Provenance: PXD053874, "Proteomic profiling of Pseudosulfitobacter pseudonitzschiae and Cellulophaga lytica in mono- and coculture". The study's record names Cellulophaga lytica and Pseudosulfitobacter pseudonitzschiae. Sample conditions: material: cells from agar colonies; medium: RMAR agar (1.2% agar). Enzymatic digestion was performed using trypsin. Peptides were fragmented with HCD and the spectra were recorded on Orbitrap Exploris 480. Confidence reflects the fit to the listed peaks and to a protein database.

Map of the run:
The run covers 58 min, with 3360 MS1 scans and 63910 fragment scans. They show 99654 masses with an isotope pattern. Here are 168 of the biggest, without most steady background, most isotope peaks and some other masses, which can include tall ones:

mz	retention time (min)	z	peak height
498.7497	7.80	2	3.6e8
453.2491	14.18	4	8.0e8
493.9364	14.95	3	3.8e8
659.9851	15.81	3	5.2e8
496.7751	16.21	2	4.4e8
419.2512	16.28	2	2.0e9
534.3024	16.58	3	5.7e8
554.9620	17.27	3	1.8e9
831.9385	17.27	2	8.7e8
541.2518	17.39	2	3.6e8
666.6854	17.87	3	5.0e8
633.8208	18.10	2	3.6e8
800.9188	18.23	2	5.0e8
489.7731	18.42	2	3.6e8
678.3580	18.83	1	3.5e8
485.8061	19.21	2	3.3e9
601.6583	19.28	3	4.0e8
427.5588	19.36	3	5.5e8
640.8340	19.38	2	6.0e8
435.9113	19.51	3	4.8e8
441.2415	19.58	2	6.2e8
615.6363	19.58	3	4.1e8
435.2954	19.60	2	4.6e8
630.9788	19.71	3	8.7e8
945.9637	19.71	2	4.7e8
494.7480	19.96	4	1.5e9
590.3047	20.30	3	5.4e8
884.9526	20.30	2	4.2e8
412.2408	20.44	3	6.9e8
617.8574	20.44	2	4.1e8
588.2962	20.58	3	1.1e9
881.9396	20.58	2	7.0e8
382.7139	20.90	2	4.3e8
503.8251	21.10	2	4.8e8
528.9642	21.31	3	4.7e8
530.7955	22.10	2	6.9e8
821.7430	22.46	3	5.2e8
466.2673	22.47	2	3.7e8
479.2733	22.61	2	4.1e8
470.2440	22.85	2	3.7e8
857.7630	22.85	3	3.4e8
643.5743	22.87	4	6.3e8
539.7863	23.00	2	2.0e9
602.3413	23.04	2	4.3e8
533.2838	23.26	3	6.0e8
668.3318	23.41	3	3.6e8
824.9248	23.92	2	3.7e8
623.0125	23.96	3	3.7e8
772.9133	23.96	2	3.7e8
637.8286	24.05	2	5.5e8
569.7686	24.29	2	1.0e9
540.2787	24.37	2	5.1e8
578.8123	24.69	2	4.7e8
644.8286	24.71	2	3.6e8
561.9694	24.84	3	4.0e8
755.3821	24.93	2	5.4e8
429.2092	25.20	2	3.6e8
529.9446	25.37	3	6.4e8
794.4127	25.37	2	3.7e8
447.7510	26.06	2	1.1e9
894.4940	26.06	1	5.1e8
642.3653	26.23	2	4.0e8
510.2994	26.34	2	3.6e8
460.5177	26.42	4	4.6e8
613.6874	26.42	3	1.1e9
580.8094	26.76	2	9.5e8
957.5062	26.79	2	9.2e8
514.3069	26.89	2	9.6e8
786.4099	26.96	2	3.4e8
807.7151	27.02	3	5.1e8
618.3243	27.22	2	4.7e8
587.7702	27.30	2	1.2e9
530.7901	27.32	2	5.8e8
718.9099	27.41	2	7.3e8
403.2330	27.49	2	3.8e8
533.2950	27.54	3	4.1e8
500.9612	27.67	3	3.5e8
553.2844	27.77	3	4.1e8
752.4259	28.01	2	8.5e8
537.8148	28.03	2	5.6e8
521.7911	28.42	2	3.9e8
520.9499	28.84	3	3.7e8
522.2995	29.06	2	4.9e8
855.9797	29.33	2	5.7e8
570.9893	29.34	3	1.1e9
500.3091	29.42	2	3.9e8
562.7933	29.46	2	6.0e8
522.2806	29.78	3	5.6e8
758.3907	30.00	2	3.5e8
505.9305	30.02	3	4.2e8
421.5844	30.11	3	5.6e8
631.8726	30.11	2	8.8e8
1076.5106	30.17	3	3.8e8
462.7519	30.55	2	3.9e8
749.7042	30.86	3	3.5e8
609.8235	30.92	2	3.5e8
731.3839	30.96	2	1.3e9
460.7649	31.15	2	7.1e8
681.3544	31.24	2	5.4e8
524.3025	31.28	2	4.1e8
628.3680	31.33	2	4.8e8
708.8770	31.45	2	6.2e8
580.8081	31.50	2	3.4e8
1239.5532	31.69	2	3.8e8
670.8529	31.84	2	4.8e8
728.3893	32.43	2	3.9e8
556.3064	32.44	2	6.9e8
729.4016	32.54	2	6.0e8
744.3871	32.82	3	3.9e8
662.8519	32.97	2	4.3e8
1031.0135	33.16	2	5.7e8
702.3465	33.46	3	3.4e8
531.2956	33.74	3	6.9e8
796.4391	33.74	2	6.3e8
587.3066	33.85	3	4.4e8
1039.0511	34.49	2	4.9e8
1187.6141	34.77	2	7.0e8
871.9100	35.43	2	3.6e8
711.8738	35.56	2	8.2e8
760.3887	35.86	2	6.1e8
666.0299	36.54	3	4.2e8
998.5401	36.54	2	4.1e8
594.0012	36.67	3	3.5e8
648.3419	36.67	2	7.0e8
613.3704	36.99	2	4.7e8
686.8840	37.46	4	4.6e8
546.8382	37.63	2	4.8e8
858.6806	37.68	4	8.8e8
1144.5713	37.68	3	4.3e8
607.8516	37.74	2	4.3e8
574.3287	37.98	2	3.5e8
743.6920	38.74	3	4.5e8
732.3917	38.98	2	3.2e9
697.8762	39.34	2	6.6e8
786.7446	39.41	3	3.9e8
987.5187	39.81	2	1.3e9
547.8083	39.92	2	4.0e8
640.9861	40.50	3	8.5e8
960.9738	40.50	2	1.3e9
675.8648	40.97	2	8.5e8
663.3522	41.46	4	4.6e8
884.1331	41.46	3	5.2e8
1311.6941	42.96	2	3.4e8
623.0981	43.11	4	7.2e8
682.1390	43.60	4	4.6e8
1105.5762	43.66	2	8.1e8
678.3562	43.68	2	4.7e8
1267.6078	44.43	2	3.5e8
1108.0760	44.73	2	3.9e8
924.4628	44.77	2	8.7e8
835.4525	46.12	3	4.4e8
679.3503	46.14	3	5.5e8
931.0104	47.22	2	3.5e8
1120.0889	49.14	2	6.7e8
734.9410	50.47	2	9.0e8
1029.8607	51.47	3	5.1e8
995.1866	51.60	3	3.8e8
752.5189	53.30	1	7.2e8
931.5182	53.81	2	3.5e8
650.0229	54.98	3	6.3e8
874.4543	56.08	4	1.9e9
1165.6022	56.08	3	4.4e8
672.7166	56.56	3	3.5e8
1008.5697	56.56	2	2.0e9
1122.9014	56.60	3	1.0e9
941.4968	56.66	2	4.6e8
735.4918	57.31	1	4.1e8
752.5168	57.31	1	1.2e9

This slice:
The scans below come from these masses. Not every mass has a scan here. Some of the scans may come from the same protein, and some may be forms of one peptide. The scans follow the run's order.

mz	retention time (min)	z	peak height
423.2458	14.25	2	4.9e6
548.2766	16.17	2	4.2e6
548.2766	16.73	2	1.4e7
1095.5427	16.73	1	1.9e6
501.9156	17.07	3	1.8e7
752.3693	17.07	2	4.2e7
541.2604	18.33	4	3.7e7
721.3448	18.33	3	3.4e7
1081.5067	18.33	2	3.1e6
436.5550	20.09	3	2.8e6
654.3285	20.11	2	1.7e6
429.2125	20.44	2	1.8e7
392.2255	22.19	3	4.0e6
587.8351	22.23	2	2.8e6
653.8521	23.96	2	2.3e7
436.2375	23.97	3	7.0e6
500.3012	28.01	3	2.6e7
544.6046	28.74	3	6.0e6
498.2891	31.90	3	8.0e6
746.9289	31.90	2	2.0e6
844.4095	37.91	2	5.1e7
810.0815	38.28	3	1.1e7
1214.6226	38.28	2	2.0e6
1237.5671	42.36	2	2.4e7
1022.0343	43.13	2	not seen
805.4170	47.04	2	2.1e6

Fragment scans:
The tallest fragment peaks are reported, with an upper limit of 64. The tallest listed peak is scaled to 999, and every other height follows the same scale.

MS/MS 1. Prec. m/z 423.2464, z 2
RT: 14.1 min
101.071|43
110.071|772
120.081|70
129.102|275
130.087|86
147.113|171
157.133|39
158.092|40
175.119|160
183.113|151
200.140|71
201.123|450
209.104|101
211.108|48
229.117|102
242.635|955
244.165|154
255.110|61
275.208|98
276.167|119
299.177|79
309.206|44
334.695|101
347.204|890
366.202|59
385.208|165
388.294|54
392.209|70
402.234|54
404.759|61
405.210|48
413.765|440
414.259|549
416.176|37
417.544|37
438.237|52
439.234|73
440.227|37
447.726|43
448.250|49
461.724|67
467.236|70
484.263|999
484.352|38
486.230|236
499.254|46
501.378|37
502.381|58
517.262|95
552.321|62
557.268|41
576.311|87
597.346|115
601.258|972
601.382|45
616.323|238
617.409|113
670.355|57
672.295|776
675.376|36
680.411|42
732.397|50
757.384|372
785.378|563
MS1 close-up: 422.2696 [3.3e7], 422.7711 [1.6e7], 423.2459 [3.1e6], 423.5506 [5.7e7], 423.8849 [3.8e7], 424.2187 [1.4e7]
Explained peaks:
175.119 → y(1)
276.167 → y(2)
448.250 → y(4)
576.311 → y(5)
675.376 → y(6)
732.397 → y(7)
158.092 → y(1)-NH3
552.321 → b(6)-H2O
101.071 → immonium Q
ID: LGVQATTR
Confidence: 0.45
Next best: GLVQVSSR, 0.45
Another sequence also explains some of the peaks.
From: DUF1697 domain-containing protein (Celly_0840, F0RCY5), if the peptide is right
Looks chimeric with: DRVDDALHATR/3 at m/z 423.55, with y(3) 347.204, y(4) 484.263, b(4) 486.230, y(5) 597.346, b(5) 601.258, b(6) 672.295, b(7) 785.378

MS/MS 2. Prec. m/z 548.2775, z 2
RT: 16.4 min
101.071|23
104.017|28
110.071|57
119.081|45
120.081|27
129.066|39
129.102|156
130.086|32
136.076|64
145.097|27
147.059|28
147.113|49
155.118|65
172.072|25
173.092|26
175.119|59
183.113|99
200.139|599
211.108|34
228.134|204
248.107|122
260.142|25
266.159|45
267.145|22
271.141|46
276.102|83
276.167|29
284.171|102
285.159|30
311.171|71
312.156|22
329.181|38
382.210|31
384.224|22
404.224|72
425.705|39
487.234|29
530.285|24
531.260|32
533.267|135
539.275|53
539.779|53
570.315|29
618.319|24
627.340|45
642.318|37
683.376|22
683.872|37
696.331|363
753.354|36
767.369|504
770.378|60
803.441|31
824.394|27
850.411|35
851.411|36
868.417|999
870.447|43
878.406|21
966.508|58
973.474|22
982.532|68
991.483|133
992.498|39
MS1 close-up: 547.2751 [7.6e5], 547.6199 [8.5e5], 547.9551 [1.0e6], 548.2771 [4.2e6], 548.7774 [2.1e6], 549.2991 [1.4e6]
Explained peaks:
175.119 → y(1)
276.167 → y(2)
404.224 → y(3)
533.267 → y(4)
696.331 → y(5)
767.369 → y(6)
868.417 → y(7)
228.134 → b(2)
329.181 → b(3)
850.411 → y(7)-H2O
425.705 → y(7)-H2O++
211.108 → b(2)-NH3
311.171 → b(3)-H2O
312.156 → b(3)-NH3
382.210 → b(4)-H2O
200.139 → a(2)
539.275 → precursor-H2O++
145.097 → internal-TA-CO
173.092 → internal-TA
101.071 → immonium Q
136.076 → immonium Y
539.779 → precursor-H2O++ 13C
851.411 → y(7)-H2O 13C
ID: NLTAYEQTR
Confidence: 0.99
From: Outer membrane protein assembly complex, YaeT protein (Celly_1946, F0RD67)

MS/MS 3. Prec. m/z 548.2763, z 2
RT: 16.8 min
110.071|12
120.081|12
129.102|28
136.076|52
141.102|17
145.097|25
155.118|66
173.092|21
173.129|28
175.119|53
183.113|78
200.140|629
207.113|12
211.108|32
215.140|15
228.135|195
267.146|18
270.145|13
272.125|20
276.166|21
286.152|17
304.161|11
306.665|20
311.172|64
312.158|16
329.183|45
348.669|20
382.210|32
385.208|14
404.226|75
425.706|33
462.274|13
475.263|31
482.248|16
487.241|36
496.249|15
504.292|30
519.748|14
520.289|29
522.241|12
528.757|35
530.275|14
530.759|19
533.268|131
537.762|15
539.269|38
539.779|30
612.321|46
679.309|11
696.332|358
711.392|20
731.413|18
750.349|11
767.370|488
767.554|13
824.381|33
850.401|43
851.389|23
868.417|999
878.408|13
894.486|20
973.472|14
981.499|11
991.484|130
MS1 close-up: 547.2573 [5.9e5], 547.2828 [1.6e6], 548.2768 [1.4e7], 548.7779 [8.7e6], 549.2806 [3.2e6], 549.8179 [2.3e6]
The same precursor as scan 2 and at about the same time. Shared peaks include scan 2's b(3), y(1), y(2), y(3), y(4), y(5), y(6) and y(7).
Explained peaks:
175.119 → y(1)
276.166 → y(2)
404.226 → y(3)
533.268 → y(4)
696.332 → y(5)
348.669 → y(5)++
767.370 → y(6)
868.417 → y(7)
981.499 → y(8)
228.135 → b(2)
329.183 → b(3)
679.309 → y(5)-NH3
750.349 → y(6)-NH3
850.401 → y(7)-H2O
851.389 → y(7)-NH3
425.706 → y(7)-H2O++
482.248 → y(8)-H2O++
211.108 → b(2)-NH3
311.172 → b(3)-H2O
312.158 → b(3)-NH3
382.210 → b(4)-H2O
200.140 → a(2)
539.269 → precursor-H2O++
145.097 → internal-TA-CO
173.092 → internal-TA
215.140 → internal-LT
136.076 → immonium Y
ID: NLTAYEQTR
Confidence: 0.99
From: Outer membrane protein assembly complex, YaeT protein (Celly_1946, F0RD67)

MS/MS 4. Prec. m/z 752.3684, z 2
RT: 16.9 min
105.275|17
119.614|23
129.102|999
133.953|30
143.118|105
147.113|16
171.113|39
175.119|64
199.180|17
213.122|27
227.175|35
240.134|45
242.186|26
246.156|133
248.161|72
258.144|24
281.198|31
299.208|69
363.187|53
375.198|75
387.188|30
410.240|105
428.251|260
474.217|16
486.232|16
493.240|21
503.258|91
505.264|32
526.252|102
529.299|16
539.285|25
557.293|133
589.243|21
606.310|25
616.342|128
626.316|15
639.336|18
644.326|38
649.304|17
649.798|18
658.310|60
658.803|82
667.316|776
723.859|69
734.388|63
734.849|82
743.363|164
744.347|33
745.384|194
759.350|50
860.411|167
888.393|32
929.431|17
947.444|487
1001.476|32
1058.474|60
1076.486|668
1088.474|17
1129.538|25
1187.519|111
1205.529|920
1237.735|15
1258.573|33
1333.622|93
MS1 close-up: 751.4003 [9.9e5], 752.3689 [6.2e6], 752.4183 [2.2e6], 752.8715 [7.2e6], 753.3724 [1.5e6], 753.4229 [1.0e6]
Explained peaks:
175.119 → y(1)
246.156 → y(2)
375.198 → y(3)
503.258 → y(4)
616.342 → y(5)
745.384 → y(6)
860.411 → y(7)
947.444 → y(8)
1076.486 → y(9)
1205.529 → y(10)
1333.622 → y(11)
667.316 → y(11)++
723.859 → y(12)++
171.113 → b(2)
299.208 → b(3)
428.251 → b(4)
557.293 → b(5)
644.326 → b(6)
759.350 → b(7)
888.393 → b(8)
1001.476 → b(9)
1129.538 → b(10)
1258.573 → b(11)
486.232 → y(4)-NH3
929.431 → y(8)-H2O
1058.474 → y(9)-H2O
1187.519 → y(10)-H2O
658.310 → y(11)-H2O++
658.803 → y(11)-NH3++
281.198 → b(3)-H2O
410.240 → b(4)-H2O
539.285 → b(5)-H2O
626.316 → b(6)-H2O
143.118 → a(2)
529.299 → a(5)
743.363 → precursor-H2O++
240.134 → internal-KE-H2O
242.186 → internal-LK
258.144 → internal-KE
387.188 → internal-KEE
474.217 → internal-KEES
ID: GLKEESDELQEAR
Confidence: 0.99
From: Outer membrane protein assembly complex, YaeT protein (Celly_1946, F0RD67)

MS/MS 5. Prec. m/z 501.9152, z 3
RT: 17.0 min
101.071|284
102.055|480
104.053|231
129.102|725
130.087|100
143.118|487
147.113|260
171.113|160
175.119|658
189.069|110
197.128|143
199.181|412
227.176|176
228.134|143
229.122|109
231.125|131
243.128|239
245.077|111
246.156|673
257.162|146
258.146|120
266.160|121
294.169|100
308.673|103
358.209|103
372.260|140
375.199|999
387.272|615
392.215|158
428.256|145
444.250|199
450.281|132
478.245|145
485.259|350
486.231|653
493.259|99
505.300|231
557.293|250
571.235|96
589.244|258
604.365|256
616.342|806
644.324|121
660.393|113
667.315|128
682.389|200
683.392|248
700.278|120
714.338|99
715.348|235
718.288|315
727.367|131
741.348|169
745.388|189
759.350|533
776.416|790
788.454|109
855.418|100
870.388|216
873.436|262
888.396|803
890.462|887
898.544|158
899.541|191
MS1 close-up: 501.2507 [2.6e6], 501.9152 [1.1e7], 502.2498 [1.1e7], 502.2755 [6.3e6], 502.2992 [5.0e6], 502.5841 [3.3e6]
Same neutral mass as scan 4, at another charge and at about the same time. The peaks in common include scan 4's b(7), b(8), y(1), y(2), y(3), y(5), y(6) and y(11)++.
Explained peaks:
175.119 → y(1)
246.156 → y(2)
375.199 → y(3)
616.342 → y(5)
308.673 → y(5)++
745.388 → y(6)
667.315 → y(11)++
171.113 → b(2)
428.256 → b(4)
557.293 → b(5)
644.324 → b(6)
759.350 → b(7)
888.396 → b(8)
486.231 → y(4)-NH3
243.128 → y(4)-H2O++
727.367 → y(6)-H2O
715.348 → y(12)-NH3++
741.348 → b(7)-H2O
870.388 → b(8)-H2O
143.118 → a(2)
245.077 → internal-DE
258.146 → internal-KE
101.071 → immonium Q
102.055 → immonium E
ID: GLKEESDELQEAR
Confidence: 0.99
From: Outer membrane protein assembly complex, YaeT protein (Celly_1946, F0RD67)

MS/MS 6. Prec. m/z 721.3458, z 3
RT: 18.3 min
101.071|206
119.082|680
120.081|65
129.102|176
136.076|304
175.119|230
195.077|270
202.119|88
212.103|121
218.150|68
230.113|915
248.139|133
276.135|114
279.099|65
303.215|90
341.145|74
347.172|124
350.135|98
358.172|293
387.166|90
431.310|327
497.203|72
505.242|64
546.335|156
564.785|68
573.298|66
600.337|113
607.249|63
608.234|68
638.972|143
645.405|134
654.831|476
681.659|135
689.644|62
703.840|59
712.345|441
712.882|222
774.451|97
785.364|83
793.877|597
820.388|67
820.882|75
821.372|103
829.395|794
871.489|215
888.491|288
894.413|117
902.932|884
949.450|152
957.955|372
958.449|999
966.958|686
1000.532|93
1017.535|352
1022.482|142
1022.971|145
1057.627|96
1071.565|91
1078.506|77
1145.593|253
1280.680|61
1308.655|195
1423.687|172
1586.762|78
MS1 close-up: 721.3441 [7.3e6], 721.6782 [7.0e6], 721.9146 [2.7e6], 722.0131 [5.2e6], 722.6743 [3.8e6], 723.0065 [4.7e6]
Explained peaks:
175.119 → y(1)
303.215 → y(2)
431.310 → y(3)
546.335 → y(4)
645.405 → y(5)
774.451 → y(6)
888.491 → y(7)
1017.535 → y(8)
1145.593 → y(9)
573.298 → y(9)++
1308.655 → y(10)
654.831 → y(10)++
1423.687 → y(11)
712.345 → y(11)++
793.877 → y(12)++
829.395 → y(13)++
902.932 → y(14)++
966.958 → y(15)++
230.113 → b(2)
358.172 → b(3)
505.242 → b(4)
564.785 → y(9)-NH3++
785.364 → y(12)-NH3++
820.388 → y(13)-H2O++
820.882 → y(13)-NH3++
894.413 → y(14)-NH3++
957.955 → y(15)-H2O++
958.449 → y(15)-NH3++
1022.482 → y(16)-NH3++
212.103 → b(2)-H2O
341.145 → b(3)-NH3
202.119 → a(2)
248.139 → internal-QF-CO
276.135 → internal-QF
279.099 → internal-YD
347.172 → internal-QFA
350.135 → internal-AYD
497.203 → internal-FAYD
101.071 → immonium Q
120.081 → immonium F
136.076 → immonium Y
ID: TQQFAYDYQENEVDKKR
Confidence: 0.99
From: Outer membrane protein assembly complex, YaeT protein (Celly_1946, F0RD67)

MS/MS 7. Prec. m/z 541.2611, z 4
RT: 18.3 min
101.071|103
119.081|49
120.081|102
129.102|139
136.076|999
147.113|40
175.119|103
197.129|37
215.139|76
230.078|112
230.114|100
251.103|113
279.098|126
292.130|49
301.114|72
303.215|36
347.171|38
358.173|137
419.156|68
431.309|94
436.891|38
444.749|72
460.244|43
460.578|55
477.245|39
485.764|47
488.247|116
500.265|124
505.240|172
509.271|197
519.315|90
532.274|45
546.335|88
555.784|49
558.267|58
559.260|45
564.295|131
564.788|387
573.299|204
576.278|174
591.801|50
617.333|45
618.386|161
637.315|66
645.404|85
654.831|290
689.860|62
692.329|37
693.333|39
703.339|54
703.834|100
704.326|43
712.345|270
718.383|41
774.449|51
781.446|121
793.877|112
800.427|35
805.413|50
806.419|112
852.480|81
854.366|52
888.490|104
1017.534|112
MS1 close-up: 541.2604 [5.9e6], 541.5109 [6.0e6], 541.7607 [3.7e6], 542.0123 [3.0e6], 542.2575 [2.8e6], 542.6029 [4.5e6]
Same neutral mass as scan 6, in a different charge state and at about the same time. Recurring here: that scan's y(5), y(6), y(7), y(8), y(9)++, y(10)++, y(11)++ and y(12)++.
Explained peaks:
175.119 → y(1)
303.215 → y(2)
431.309 → y(3)
546.335 → y(4)
645.404 → y(5)
774.449 → y(6)
888.490 → y(7)
444.749 → y(7)++
1017.534 → y(8)
509.271 → y(8)++
573.299 → y(9)++
654.831 → y(10)++
436.891 → y(10)+++
712.345 → y(11)++
793.877 → y(12)++
230.114 → b(2)
358.173 → b(3)
505.240 → b(4)
576.278 → b(5)
854.366 → b(7)
500.265 → y(8)-H2O++
564.295 → y(9)-H2O++
564.788 → y(9)-NH3++
703.339 → y(11)-H2O++
703.834 → y(11)-NH3++
558.267 → b(5)-H2O
477.245 → a(4)
251.103 → internal-YD-CO
279.098 → internal-YD
292.130 → internal-YQ
347.171 → internal-QFA
101.071 → immonium Q
120.081 → immonium F
136.076 → immonium Y
ID: TQQFAYDYQENEVDKKR
Confidence: 0.99
From: Outer membrane protein assembly complex, YaeT protein (Celly_1946, F0RD67)
Looks chimeric with: DNAYVGTTLK/2 at m/z 541.28, with y(1) 147.113, b(2) 230.078, b(3) 301.114, y(5) 519.315, y(6) 618.386, y(7) 781.446, y(8) 852.480

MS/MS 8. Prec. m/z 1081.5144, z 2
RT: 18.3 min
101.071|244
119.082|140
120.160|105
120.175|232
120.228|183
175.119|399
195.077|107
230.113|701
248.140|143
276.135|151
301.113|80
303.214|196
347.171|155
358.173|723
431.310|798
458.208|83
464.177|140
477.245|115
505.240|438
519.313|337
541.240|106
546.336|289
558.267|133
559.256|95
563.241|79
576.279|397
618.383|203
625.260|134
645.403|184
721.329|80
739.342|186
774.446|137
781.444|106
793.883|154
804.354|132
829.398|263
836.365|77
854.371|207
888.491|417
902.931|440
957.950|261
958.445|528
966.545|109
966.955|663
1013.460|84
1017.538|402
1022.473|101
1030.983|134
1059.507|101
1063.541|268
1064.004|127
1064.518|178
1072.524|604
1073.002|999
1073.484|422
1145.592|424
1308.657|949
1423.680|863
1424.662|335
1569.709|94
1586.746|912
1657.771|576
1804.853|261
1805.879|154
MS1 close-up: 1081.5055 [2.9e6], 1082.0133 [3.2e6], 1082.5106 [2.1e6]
Same neutral mass as scan 7, at another charge and at about the same time. The peaks in common include scan 7's y(2), y(3), y(4), y(5), y(6), y(7), y(8) and y(12)++.
Explained peaks:
175.119 → y(1)
303.214 → y(2)
431.310 → y(3)
546.336 → y(4)
645.403 → y(5)
774.446 → y(6)
888.491 → y(7)
1017.538 → y(8)
1145.592 → y(9)
1308.657 → y(10)
1423.680 → y(11)
1586.746 → y(12)
793.883 → y(12)++
1657.771 → y(13)
829.398 → y(13)++
1804.853 → y(14)
902.931 → y(14)++
966.955 → y(15)++
1030.983 → y(16)++
230.113 → b(2)
358.173 → b(3)
505.240 → b(4)
576.279 → b(5)
739.342 → b(6)
854.371 → b(7)
1569.709 → y(12)-NH3
957.950 → y(15)-H2O++
958.445 → y(15)-NH3++
1022.473 → y(16)-NH3++
558.267 → b(5)-H2O
559.256 → b(5)-NH3
721.329 → b(6)-H2O
836.365 → b(7)-H2O
477.245 → a(4)
1073.002 → precursor-NH3++
248.140 → internal-QF-CO
276.135 → internal-QF
347.171 → internal-QFA
101.071 → immonium Q
ID: TQQFAYDYQENEVDKKR
Confidence: 0.99
From: Outer membrane protein assembly complex, YaeT protein (Celly_1946, F0RD67)

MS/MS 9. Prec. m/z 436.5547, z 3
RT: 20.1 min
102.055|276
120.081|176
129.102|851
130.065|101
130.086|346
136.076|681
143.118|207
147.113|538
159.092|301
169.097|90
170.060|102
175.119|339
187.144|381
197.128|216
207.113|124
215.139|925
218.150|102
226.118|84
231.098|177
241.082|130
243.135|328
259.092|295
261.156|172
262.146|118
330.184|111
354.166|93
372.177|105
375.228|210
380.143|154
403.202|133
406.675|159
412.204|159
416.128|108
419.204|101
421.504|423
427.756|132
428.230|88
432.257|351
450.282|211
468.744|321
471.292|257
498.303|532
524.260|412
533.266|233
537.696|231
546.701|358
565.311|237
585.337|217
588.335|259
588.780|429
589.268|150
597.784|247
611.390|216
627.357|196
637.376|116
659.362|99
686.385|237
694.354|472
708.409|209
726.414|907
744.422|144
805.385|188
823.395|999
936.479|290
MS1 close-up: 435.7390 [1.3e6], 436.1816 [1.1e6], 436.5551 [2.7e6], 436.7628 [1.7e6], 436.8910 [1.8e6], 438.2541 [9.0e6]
Explained peaks:
147.113 → y(1)
450.282 → y(3)
565.311 → y(4)
694.354 → y(5)
823.395 → y(6)
412.204 → y(6)++
936.479 → y(7)
468.744 → y(7)++
533.266 → y(8)++
597.784 → y(9)++
243.135 → b(2)
372.177 → b(3)
129.102 → y(1)-H2O
130.086 → y(1)-NH3
805.385 → y(6)-H2O
403.202 → y(6)-H2O++
524.260 → y(8)-H2O++
588.780 → y(9)-H2O++
589.268 → y(9)-NH3++
354.166 → b(3)-H2O
215.139 → a(2)
419.204 → internal-DRF
102.055 → immonium E
120.081 → immonium F
ID: LEEIEEDRFK
Confidence: 0.99
From: Outer membrane protein assembly complex, YaeT protein (Celly_1946, F0RD67)

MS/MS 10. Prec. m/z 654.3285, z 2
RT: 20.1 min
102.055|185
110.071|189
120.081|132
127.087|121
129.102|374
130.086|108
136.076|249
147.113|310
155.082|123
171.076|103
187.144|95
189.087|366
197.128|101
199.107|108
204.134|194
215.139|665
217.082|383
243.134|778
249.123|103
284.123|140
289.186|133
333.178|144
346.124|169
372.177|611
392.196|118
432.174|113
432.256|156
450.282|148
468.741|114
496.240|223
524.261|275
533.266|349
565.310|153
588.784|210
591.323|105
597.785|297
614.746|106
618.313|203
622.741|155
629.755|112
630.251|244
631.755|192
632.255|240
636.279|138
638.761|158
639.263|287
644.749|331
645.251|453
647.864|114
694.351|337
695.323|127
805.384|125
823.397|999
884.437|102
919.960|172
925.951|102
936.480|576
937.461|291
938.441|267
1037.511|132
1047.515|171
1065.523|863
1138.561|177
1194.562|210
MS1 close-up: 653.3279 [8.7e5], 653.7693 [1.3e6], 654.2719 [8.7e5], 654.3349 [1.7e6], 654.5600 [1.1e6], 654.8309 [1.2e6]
Same neutral mass as scan 9, in a different charge state and at about the same time. Recurring here: that scan's y(3), y(4), y(5), y(6), y(7), y(7)++, y(8)++ and y(9)++.
Explained peaks:
147.113 → y(1)
450.282 → y(3)
565.310 → y(4)
694.351 → y(5)
823.397 → y(6)
936.480 → y(7)
468.741 → y(7)++
1065.523 → y(8)
533.266 → y(8)++
1194.562 → y(9)
597.785 → y(9)++
243.134 → b(2)
372.177 → b(3)
129.102 → y(1)-H2O
130.086 → y(1)-NH3
805.384 → y(6)-H2O
1047.515 → y(8)-H2O
524.261 → y(8)-H2O++
588.784 → y(9)-H2O++
215.139 → a(2)
102.055 → immonium E
120.081 → immonium F
ID: LEEIEEDRFK
Confidence: 0.99
From: Outer membrane protein assembly complex, YaeT protein (Celly_1946, F0RD67)

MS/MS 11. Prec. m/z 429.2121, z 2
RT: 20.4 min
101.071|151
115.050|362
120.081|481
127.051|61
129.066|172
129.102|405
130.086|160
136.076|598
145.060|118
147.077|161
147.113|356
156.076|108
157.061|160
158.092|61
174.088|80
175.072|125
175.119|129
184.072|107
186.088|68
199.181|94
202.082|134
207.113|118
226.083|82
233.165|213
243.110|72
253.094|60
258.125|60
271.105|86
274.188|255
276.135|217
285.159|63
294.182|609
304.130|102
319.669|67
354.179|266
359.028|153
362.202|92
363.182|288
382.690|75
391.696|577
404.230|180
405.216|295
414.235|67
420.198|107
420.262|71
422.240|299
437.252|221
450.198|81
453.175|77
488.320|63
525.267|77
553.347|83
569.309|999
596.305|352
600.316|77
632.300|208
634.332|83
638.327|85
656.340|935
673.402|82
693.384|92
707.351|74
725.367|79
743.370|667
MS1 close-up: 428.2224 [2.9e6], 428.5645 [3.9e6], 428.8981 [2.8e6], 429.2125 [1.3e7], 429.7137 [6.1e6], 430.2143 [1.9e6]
Explained peaks:
147.113 → y(1)
294.182 → y(2)
422.240 → y(3)
569.309 → y(4)
285.159 → y(4)++
656.340 → y(5)
743.370 → y(6)
115.050 → b(2)
202.082 → b(3)
129.102 → y(1)-H2O
130.086 → y(1)-NH3
404.230 → y(3)-H2O
405.216 → y(3)-NH3
638.327 → y(5)-H2O
319.669 → y(5)-H2O++
725.367 → y(6)-H2O
363.182 → y(6)-H2O++
391.696 → y(7)-H2O++
184.072 → b(3)-H2O
271.105 → b(4)-H2O
174.088 → a(3)
127.051 → internal-GS-H2O
145.060 → internal-GS
147.077 → internal-SS-CO
157.061 → internal-SS-H2O
175.072 → internal-SS
276.135 → internal-FQ
450.198 → internal-SSFQ
101.071 → immonium Q
120.081 → immonium F
ID: GGSSFQFK
Confidence: 0.99
From: Outer membrane protein assembly complex, YaeT protein (Celly_1946, F0RD67)

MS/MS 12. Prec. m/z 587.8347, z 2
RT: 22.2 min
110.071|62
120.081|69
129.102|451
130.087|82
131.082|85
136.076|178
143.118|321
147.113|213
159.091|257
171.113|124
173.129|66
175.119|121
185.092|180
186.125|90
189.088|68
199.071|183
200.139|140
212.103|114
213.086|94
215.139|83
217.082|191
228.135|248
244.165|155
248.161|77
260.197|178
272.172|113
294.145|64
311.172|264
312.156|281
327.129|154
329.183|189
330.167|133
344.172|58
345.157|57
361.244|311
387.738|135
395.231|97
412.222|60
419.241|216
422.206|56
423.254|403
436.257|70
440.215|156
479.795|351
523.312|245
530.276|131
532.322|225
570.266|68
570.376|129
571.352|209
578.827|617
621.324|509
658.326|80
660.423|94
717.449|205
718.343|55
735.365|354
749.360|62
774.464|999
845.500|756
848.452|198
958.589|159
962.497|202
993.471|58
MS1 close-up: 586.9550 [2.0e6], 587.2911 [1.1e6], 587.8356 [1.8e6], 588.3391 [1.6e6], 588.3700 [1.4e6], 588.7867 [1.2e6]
Explained peaks:
175.119 → y(1)
272.172 → y(2)
419.241 → y(3)
532.322 → y(4)
660.423 → y(5)
717.449 → y(6)
774.464 → y(7)
387.738 → y(7)++
845.500 → y(8)
423.254 → y(8)++
958.589 → y(9)
479.795 → y(9)++
523.312 → y(10)++
217.082 → b(2)
330.167 → b(3)
199.071 → b(2)-H2O
312.156 → b(3)-H2O
440.215 → b(5)-H2O
189.088 → a(2)
578.827 → precursor-H2O++
186.125 → internal-GK
329.183 → internal-SLAG
120.081 → immonium F
ID: ESLAGGKIFPR
Confidence: 0.99
From: Outer membrane protein assembly complex, YaeT protein (Celly_1946, F0RD67)

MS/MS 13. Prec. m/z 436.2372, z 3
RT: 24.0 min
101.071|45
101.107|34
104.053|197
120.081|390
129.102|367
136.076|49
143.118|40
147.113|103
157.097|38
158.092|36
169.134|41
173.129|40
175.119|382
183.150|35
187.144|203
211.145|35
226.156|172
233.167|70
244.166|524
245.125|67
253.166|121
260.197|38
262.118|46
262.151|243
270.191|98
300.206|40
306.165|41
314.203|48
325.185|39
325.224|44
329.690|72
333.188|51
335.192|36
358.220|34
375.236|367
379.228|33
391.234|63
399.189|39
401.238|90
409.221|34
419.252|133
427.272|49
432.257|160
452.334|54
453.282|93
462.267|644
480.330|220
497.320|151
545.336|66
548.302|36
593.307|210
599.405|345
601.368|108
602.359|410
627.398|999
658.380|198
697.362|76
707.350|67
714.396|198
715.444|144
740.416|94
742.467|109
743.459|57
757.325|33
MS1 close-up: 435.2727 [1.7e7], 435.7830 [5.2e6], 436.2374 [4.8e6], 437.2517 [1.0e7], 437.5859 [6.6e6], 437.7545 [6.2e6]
Explained peaks:
175.119 → y(1)
262.151 → y(2)
375.236 → y(3)
462.267 → y(4)
593.307 → y(5)
707.350 → y(6)
226.156 → b(2)
325.224 → b(3)
453.282 → b(4)
714.396 → b(6)
158.092 → y(1)-NH3
245.125 → y(2)-NH3
697.362 → b(6)-NH3
101.107 → a(1)
325.185 → internal-PVQ
101.071 → immonium Q
104.053 → immonium M
120.081 → immonium F
ID: KPVQFNMSLSR
Confidence: 0.99
From: Outer membrane protein assembly complex, YaeT protein (Celly_1946, F0RD67)

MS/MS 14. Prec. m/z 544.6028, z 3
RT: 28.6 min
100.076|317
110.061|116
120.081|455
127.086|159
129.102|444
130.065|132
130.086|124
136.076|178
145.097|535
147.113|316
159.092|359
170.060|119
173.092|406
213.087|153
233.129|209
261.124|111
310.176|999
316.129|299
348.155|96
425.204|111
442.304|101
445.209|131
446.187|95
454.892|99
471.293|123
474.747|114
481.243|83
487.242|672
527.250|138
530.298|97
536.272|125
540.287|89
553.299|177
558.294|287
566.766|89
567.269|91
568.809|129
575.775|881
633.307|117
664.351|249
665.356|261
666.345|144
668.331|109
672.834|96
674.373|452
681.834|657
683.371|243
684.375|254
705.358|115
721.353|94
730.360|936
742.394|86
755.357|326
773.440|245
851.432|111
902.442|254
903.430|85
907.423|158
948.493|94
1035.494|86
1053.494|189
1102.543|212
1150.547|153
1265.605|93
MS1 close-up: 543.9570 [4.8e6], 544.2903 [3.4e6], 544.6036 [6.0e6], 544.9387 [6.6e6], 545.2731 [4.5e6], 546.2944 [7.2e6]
Explained peaks:
147.113 → y(1)
310.176 → y(2)
425.204 → y(3)
553.299 → y(4)
668.331 → y(5)
755.357 → y(6)
1102.543 → y(9)
1265.605 → y(10)
633.307 → y(10)++
681.834 → y(11)++
454.892 → y(11)+++
730.360 → y(12)++
487.242 → y(12)+++
173.092 → b(2)
129.102 → y(1)-H2O
130.086 → y(1)-NH3
536.272 → y(4)-NH3
672.834 → y(11)-H2O++
721.353 → y(12)-H2O++
145.097 → a(2)
233.129 → internal-PY-CO
261.124 → internal-PY
348.155 → internal-PYS
445.209 → internal-PPYS
446.187 → internal-SDKD
558.294 → internal-PPYSL
705.358 → internal-PPYSLF
120.081 → immonium F
136.076 → immonium Y
ID: ATPPYSLFSDKDYK
Confidence: 0.99
From: Outer membrane protein assembly complex, YaeT protein (Celly_1946, F0RD67)

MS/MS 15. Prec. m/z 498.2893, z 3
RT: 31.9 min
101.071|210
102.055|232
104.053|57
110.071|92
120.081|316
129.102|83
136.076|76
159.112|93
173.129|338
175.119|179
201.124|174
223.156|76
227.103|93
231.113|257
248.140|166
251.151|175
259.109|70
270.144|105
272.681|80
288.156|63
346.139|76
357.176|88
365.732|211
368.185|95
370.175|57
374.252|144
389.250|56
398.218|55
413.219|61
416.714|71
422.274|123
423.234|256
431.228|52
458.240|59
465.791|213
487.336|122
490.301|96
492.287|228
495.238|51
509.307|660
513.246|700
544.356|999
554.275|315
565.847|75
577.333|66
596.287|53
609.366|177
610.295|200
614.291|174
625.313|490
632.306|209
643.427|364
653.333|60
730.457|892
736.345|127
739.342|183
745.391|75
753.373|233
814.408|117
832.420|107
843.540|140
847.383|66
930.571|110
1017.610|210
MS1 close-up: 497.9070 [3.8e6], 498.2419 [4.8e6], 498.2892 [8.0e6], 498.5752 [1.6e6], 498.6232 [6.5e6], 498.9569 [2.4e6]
Explained peaks:
175.119 → y(1)
374.252 → y(3)
487.336 → y(4)
544.356 → y(5)
272.681 → y(5)++
643.427 → y(6)
730.457 → y(7)
365.732 → y(7)++
843.540 → y(8)
422.274 → y(8)++
930.571 → y(9)
465.791 → y(9)++
1017.610 → y(10)
509.307 → y(10)++
565.847 → y(11)++
609.366 → y(12)++
259.109 → b(2)-NH3
346.139 → b(3)-NH3
458.240 → b(4)-H2O
632.306 → b(6)-H2O
745.391 → b(7)-H2O
832.420 → b(8)-H2O
101.071 → a(1)
248.140 → a(2)
492.287 → precursor-H2O+++
173.129 → internal-SI-CO
201.124 → internal-SI
270.144 → internal-SIS-H2O
288.156 → internal-SIS
120.081 → immonium F
ID: QFSISSISVGLAKR
Confidence: 0.99
From: Outer membrane protein assembly complex, YaeT protein (Celly_1946, F0RD67)
Looks chimeric with: HLFDPEQAMTFR/3 at m/z 497.91, with b(2) 251.151, b(3) 398.218, y(3) 423.234, b(4) 513.246, y(4) 554.275, b(5) 610.295, y(5) 625.313, b(6) 739.342, y(6) 753.373

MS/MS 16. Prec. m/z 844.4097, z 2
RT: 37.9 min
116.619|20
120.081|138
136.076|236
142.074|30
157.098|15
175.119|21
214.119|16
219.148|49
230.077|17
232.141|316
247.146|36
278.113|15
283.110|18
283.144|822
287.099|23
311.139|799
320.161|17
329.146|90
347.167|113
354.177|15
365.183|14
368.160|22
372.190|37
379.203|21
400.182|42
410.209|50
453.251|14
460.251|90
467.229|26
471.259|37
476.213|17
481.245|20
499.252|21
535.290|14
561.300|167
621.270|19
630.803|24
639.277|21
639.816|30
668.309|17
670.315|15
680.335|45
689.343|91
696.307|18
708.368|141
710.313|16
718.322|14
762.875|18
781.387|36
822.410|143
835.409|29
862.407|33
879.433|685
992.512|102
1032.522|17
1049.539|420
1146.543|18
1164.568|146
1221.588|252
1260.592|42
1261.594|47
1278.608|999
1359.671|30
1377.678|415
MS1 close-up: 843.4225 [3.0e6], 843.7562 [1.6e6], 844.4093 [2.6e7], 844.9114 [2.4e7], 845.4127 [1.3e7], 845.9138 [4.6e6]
Explained peaks:
175.119 → y(1)
232.141 → y(2)
347.167 → y(3)
460.251 → y(4)
561.300 → y(5)
708.368 → y(6)
822.410 → y(7)
879.433 → y(8)
992.512 → y(9)
1049.539 → y(10)
1164.568 → y(11)
1221.588 → y(12)
1278.608 → y(13)
1377.678 → y(14)
689.343 → y(14)++
762.875 → y(15)++
311.139 → b(2)
410.209 → b(3)
467.229 → b(4)
639.277 → b(6)
862.407 → y(8)-NH3
1260.592 → y(13)-H2O
630.803 → y(13)-H2O++
1359.671 → y(14)-H2O
680.335 → y(14)-H2O++
621.270 → b(6)-H2O
283.144 → a(2)
835.409 → precursor-H2O++
157.098 → internal-VG
214.119 → internal-VGG
219.148 → internal-FV-CO
230.077 → internal-GGD
247.146 → internal-FV
287.099 → internal-GGDG
329.146 → internal-VGGD
120.081 → immonium F
136.076 → immonium Y
1261.594 → y(13)-H2O 13C
ID: YFVGGDGLGNFTLDGR
Confidence: 0.99
From: Outer membrane protein assembly complex, YaeT protein (Celly_1946, F0RD67)

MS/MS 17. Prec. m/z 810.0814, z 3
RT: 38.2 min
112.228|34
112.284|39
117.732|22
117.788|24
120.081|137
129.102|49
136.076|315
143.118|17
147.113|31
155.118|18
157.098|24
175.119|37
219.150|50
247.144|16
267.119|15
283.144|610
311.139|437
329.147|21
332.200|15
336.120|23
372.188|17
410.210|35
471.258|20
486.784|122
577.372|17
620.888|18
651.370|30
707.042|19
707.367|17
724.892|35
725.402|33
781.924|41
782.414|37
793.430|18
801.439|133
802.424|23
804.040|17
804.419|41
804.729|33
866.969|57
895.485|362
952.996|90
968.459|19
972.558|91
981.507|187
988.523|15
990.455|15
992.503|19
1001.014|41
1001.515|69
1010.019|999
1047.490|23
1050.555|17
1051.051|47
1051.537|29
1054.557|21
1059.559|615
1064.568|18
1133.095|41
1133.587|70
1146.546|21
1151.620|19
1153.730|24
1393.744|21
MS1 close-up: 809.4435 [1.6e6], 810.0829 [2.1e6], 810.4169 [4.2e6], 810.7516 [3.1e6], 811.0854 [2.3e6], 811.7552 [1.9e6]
Compared with scan 16, the neutral mass is about 740.42 Da heavier. Shared peaks include scan 16's b(2), b(3) and y(1). Moved by the same mass, divided by the ion's charge: that scan's y(2) to 972.558 (y(8) here), y(14)++ to 1059.559 (y(20)++ here), y(15)++ to 1133.095 (y(21)++ here).
Explained peaks:
175.119 → y(1)
972.558 → y(8)
486.784 → y(8)++
651.370 → y(11)++
724.892 → y(12)++
781.924 → y(13)++
866.969 → y(15)++
895.485 → y(16)++
952.996 → y(17)++
981.507 → y(18)++
1010.019 → y(19)++
1059.559 → y(20)++
1133.095 → y(21)++
311.139 → b(2)
410.210 → b(3)
1001.014 → y(19)-H2O++
1001.515 → y(19)-NH3++
1050.555 → y(20)-H2O++
1051.051 → y(20)-NH3++
283.144 → a(2)
129.102 → internal-VG-CO
157.098 → internal-VG
219.150 → internal-FV-CO
247.144 → internal-FV
329.147 → internal-VGGD
120.081 → immonium F
136.076 → immonium Y
1133.587 → y(21)++ 13C
ID: YFVGGDGLGNFTLDGRETIQLR
Confidence: 0.99
From: Outer membrane protein assembly complex, YaeT protein (Celly_1946, F0RD67)

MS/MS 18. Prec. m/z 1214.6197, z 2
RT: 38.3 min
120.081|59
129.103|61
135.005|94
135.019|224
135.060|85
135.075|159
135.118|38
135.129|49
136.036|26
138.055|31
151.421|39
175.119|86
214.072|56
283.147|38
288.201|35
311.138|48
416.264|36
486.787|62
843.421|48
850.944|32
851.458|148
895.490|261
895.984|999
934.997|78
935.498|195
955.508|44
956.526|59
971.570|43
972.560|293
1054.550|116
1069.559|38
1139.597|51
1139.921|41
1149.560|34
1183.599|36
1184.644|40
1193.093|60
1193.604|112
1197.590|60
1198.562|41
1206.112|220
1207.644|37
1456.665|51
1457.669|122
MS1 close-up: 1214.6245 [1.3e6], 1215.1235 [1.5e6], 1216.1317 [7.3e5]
Same neutral mass as scan 17, in a different charge state and at about the same time. The peaks in common include that scan's b(2), y(1), y(8) and y(16)++.
Explained peaks:
175.119 → y(1)
288.201 → y(2)
416.264 → y(3)
972.560 → y(8)
895.490 → y(16)++
311.138 → b(2)
1456.665 → b(14)
1069.559 → y(9)-H2O
283.147 → a(2)
1206.112 → precursor-NH3++
120.081 → immonium F
ID: YFVGGDGLGNFTLDGRETIQLR
Confidence: 0.90
From: Outer membrane protein assembly complex, YaeT protein (Celly_1946, F0RD67)

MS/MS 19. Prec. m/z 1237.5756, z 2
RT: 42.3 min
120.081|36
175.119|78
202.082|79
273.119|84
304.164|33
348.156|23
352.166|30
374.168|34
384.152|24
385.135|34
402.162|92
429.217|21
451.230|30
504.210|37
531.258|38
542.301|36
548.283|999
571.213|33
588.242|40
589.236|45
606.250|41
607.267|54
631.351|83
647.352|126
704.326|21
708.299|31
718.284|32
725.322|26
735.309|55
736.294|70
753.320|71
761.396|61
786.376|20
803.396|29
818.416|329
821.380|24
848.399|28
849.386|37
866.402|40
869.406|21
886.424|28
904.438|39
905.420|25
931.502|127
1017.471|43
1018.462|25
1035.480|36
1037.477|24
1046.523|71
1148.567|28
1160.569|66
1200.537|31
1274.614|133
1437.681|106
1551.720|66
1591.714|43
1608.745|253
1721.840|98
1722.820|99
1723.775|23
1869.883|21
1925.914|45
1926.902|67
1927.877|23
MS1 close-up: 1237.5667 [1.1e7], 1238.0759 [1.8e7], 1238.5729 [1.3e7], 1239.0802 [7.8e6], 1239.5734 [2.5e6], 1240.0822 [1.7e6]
Explained peaks:
175.119 → y(1)
304.164 → y(2)
451.230 → y(3)
548.283 → y(4)
647.352 → y(5)
761.396 → y(6)
818.416 → y(7)
931.502 → y(8)
1046.523 → y(9)
1160.569 → y(10)
1274.614 → y(11)
1437.681 → y(12)
1551.720 → y(13)
1608.745 → y(14)
1721.840 → y(15)
1925.914 → y(17)
202.082 → b(2)
273.119 → b(3)
402.162 → b(4)
606.250 → b(6)
753.320 → b(7)
866.402 → b(8)
1037.477 → b(10)
1200.537 → b(11)
531.258 → y(4)-NH3
1591.714 → y(14)-NH3
384.152 → b(4)-H2O
385.135 → b(4)-NH3
588.242 → b(6)-H2O
735.309 → b(7)-H2O
736.294 → b(7)-NH3
848.399 → b(8)-H2O
849.386 → b(8)-NH3
905.420 → b(9)-H2O
374.168 → a(4)
725.322 → a(7)
348.156 → internal-AEF
352.166 → internal-FGF
120.081 → immonium F
1926.902 → y(17) 13C
ID: SNAEFGFLGNYNNDIGNVPFER
Confidence: 0.99
From: Outer membrane protein assembly complex, YaeT protein (Celly_1946, F0RD67)

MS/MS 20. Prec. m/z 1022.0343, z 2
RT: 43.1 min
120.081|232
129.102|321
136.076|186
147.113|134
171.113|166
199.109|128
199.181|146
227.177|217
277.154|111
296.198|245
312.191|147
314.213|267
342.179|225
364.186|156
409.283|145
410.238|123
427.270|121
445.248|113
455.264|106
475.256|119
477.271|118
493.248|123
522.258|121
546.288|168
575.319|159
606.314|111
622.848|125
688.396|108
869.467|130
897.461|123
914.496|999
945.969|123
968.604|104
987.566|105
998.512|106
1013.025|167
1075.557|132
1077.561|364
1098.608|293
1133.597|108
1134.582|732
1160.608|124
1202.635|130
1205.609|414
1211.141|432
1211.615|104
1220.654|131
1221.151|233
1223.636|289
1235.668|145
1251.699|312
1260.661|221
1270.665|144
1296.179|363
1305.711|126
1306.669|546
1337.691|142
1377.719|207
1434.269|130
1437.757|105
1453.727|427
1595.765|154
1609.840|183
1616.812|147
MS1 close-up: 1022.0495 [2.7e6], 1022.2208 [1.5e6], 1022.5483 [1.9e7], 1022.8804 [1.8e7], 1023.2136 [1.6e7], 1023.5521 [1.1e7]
Explained peaks:
987.566 → y(9)
1251.699 → y(11)
1437.757 → y(12)
1609.840 → y(14)
869.467 → y(15)++
1013.025 → precursor-H2O++
120.081 → immonium F
136.076 → immonium Y
ID: ASFKGDWYTTLTGDLVLR
Confidence: 0.50
From: Outer membrane protein assembly complex, YaeT protein (Celly_1946, F0RD67), if the peptide is right
Looks chimeric with: TPLYAVTGLTNLLLEENPTENQKEHLK/3 at m/z 1022.55, with y(1) 147.113, b(2) 199.109, b(3) 312.191, b(4) 475.256, y(10) 1223.636, y(11) 1337.691, y(13) 1595.765

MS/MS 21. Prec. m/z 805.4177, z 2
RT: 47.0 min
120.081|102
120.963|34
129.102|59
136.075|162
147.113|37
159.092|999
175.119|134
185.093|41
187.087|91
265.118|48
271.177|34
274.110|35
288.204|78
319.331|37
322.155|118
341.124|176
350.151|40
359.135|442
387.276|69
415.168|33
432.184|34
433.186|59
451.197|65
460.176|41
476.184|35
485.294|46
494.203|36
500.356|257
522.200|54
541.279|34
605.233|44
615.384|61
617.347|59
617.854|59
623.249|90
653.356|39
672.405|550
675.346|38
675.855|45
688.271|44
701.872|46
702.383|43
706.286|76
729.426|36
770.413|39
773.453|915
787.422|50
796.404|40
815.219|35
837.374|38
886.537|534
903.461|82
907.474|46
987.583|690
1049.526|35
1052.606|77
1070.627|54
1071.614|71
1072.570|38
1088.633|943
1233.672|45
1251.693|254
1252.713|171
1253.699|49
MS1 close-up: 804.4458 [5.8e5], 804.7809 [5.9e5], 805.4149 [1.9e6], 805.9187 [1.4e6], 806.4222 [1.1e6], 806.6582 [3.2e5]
Explained peaks:
175.119 → y(1)
288.204 → y(2)
387.276 → y(3)
500.356 → y(4)
615.384 → y(5)
672.405 → y(6)
773.453 → y(7)
886.537 → y(8)
987.583 → y(9)
1088.633 → y(10)
1251.693 → y(11)
359.135 → b(3)
522.200 → b(4)
623.249 → b(5)
837.374 → b(7)
271.177 → y(2)-NH3
485.294 → y(9)-H2O++
1070.627 → y(10)-H2O
1071.614 → y(10)-NH3
617.347 → y(11)-H2O++
341.124 → b(3)-H2O
605.233 → b(5)-H2O
706.286 → b(6)-H2O
494.203 → a(4)
796.404 → precursor-H2O++
265.118 → internal-YT
322.155 → internal-WY-CO
350.151 → internal-WY
433.186 → internal-WYT-H2O
451.197 → internal-WYT
136.075 → immonium Y
159.092 → immonium W
617.854 → y(11)-H2O++ 13C
ID: GDWYTTLTGDLVLR
Confidence: 0.99
From: Outer membrane protein assembly complex, YaeT protein (Celly_1946, F0RD67)

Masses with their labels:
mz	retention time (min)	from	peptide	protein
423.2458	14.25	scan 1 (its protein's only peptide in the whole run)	LGVQATTR (only a guess)	DUF1697 domain-containing protein (F0RCY5), if the peptide is right (rests on one peptide)
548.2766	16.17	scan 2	NLTAYEQTR	Outer membrane protein assembly complex, YaeT protein (F0RD67)
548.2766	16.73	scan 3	NLTAYEQTR	Outer membrane protein assembly complex, YaeT protein (F0RD67)
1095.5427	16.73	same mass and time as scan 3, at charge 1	NLTAYEQTR	Outer membrane protein assembly complex, YaeT protein (F0RD67)
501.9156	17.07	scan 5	GLKEESDELQEAR	Outer membrane protein assembly complex, YaeT protein (F0RD67)
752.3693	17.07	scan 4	GLKEESDELQEAR	Outer membrane protein assembly complex, YaeT protein (F0RD67)
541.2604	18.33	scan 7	TQQFAYDYQENEVDKKR	Outer membrane protein assembly complex, YaeT protein (F0RD67)
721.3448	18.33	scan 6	TQQFAYDYQENEVDKKR	Outer membrane protein assembly complex, YaeT protein (F0RD67)
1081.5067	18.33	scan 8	TQQFAYDYQENEVDKKR	Outer membrane protein assembly complex, YaeT protein (F0RD67)
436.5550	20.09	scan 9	LEEIEEDRFK	Outer membrane protein assembly complex, YaeT protein (F0RD67)
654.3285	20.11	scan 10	LEEIEEDRFK	Outer membrane protein assembly complex, YaeT protein (F0RD67)
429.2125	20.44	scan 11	GGSSFQFK	Outer membrane protein assembly complex, YaeT protein (F0RD67)
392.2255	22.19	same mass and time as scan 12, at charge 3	ESLAGGKIFPR	Outer membrane protein assembly complex, YaeT protein (F0RD67)
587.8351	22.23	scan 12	ESLAGGKIFPR	Outer membrane protein assembly complex, YaeT protein (F0RD67)
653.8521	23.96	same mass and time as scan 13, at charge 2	KPVQFNMSLSR	Outer membrane protein assembly complex, YaeT protein (F0RD67)
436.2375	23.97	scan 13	KPVQFNMSLSR	Outer membrane protein assembly complex, YaeT protein (F0RD67)
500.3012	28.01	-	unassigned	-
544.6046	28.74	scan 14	ATPPYSLFSDKDYK	Outer membrane protein assembly complex, YaeT protein (F0RD67)
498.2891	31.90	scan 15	QFSISSISVGLAKR	Outer membrane protein assembly complex, YaeT protein (F0RD67)
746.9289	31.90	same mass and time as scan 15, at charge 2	QFSISSISVGLAKR	Outer membrane protein assembly complex, YaeT protein (F0RD67)
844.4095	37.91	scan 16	YFVGGDGLGNFTLDGR	Outer membrane protein assembly complex, YaeT protein (F0RD67)
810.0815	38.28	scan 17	YFVGGDGLGNFTLDGRETIQLR	Outer membrane protein assembly complex, YaeT protein (F0RD67)
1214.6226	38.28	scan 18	YFVGGDGLGNFTLDGRETIQLR	Outer membrane protein assembly complex, YaeT protein (F0RD67)
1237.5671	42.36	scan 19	SNAEFGFLGNYNNDIGNVPFER	Outer membrane protein assembly complex, YaeT protein (F0RD67)
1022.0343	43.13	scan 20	ASFKGDWYTTLTGDLVLR (only a guess)	Outer membrane protein assembly complex, YaeT protein (F0RD67), if the peptide is right
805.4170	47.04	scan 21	GDWYTTLTGDLVLR	Outer membrane protein assembly complex, YaeT protein (F0RD67)

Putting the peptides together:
- Scans 2, 3, 4, 5, 6, 7, 8, 9, 10, 11, 12, 13, 14, 15, 16, 17, 18, 19 and 21: 13 peptides of Outer membrane protein assembly complex, YaeT protein (Celly_1946, F0RD67). These scans cover residues 532-573, 621-639, 642-668, 672-690 and 701-758 of its 873 residues. Scan 20 may belong here too.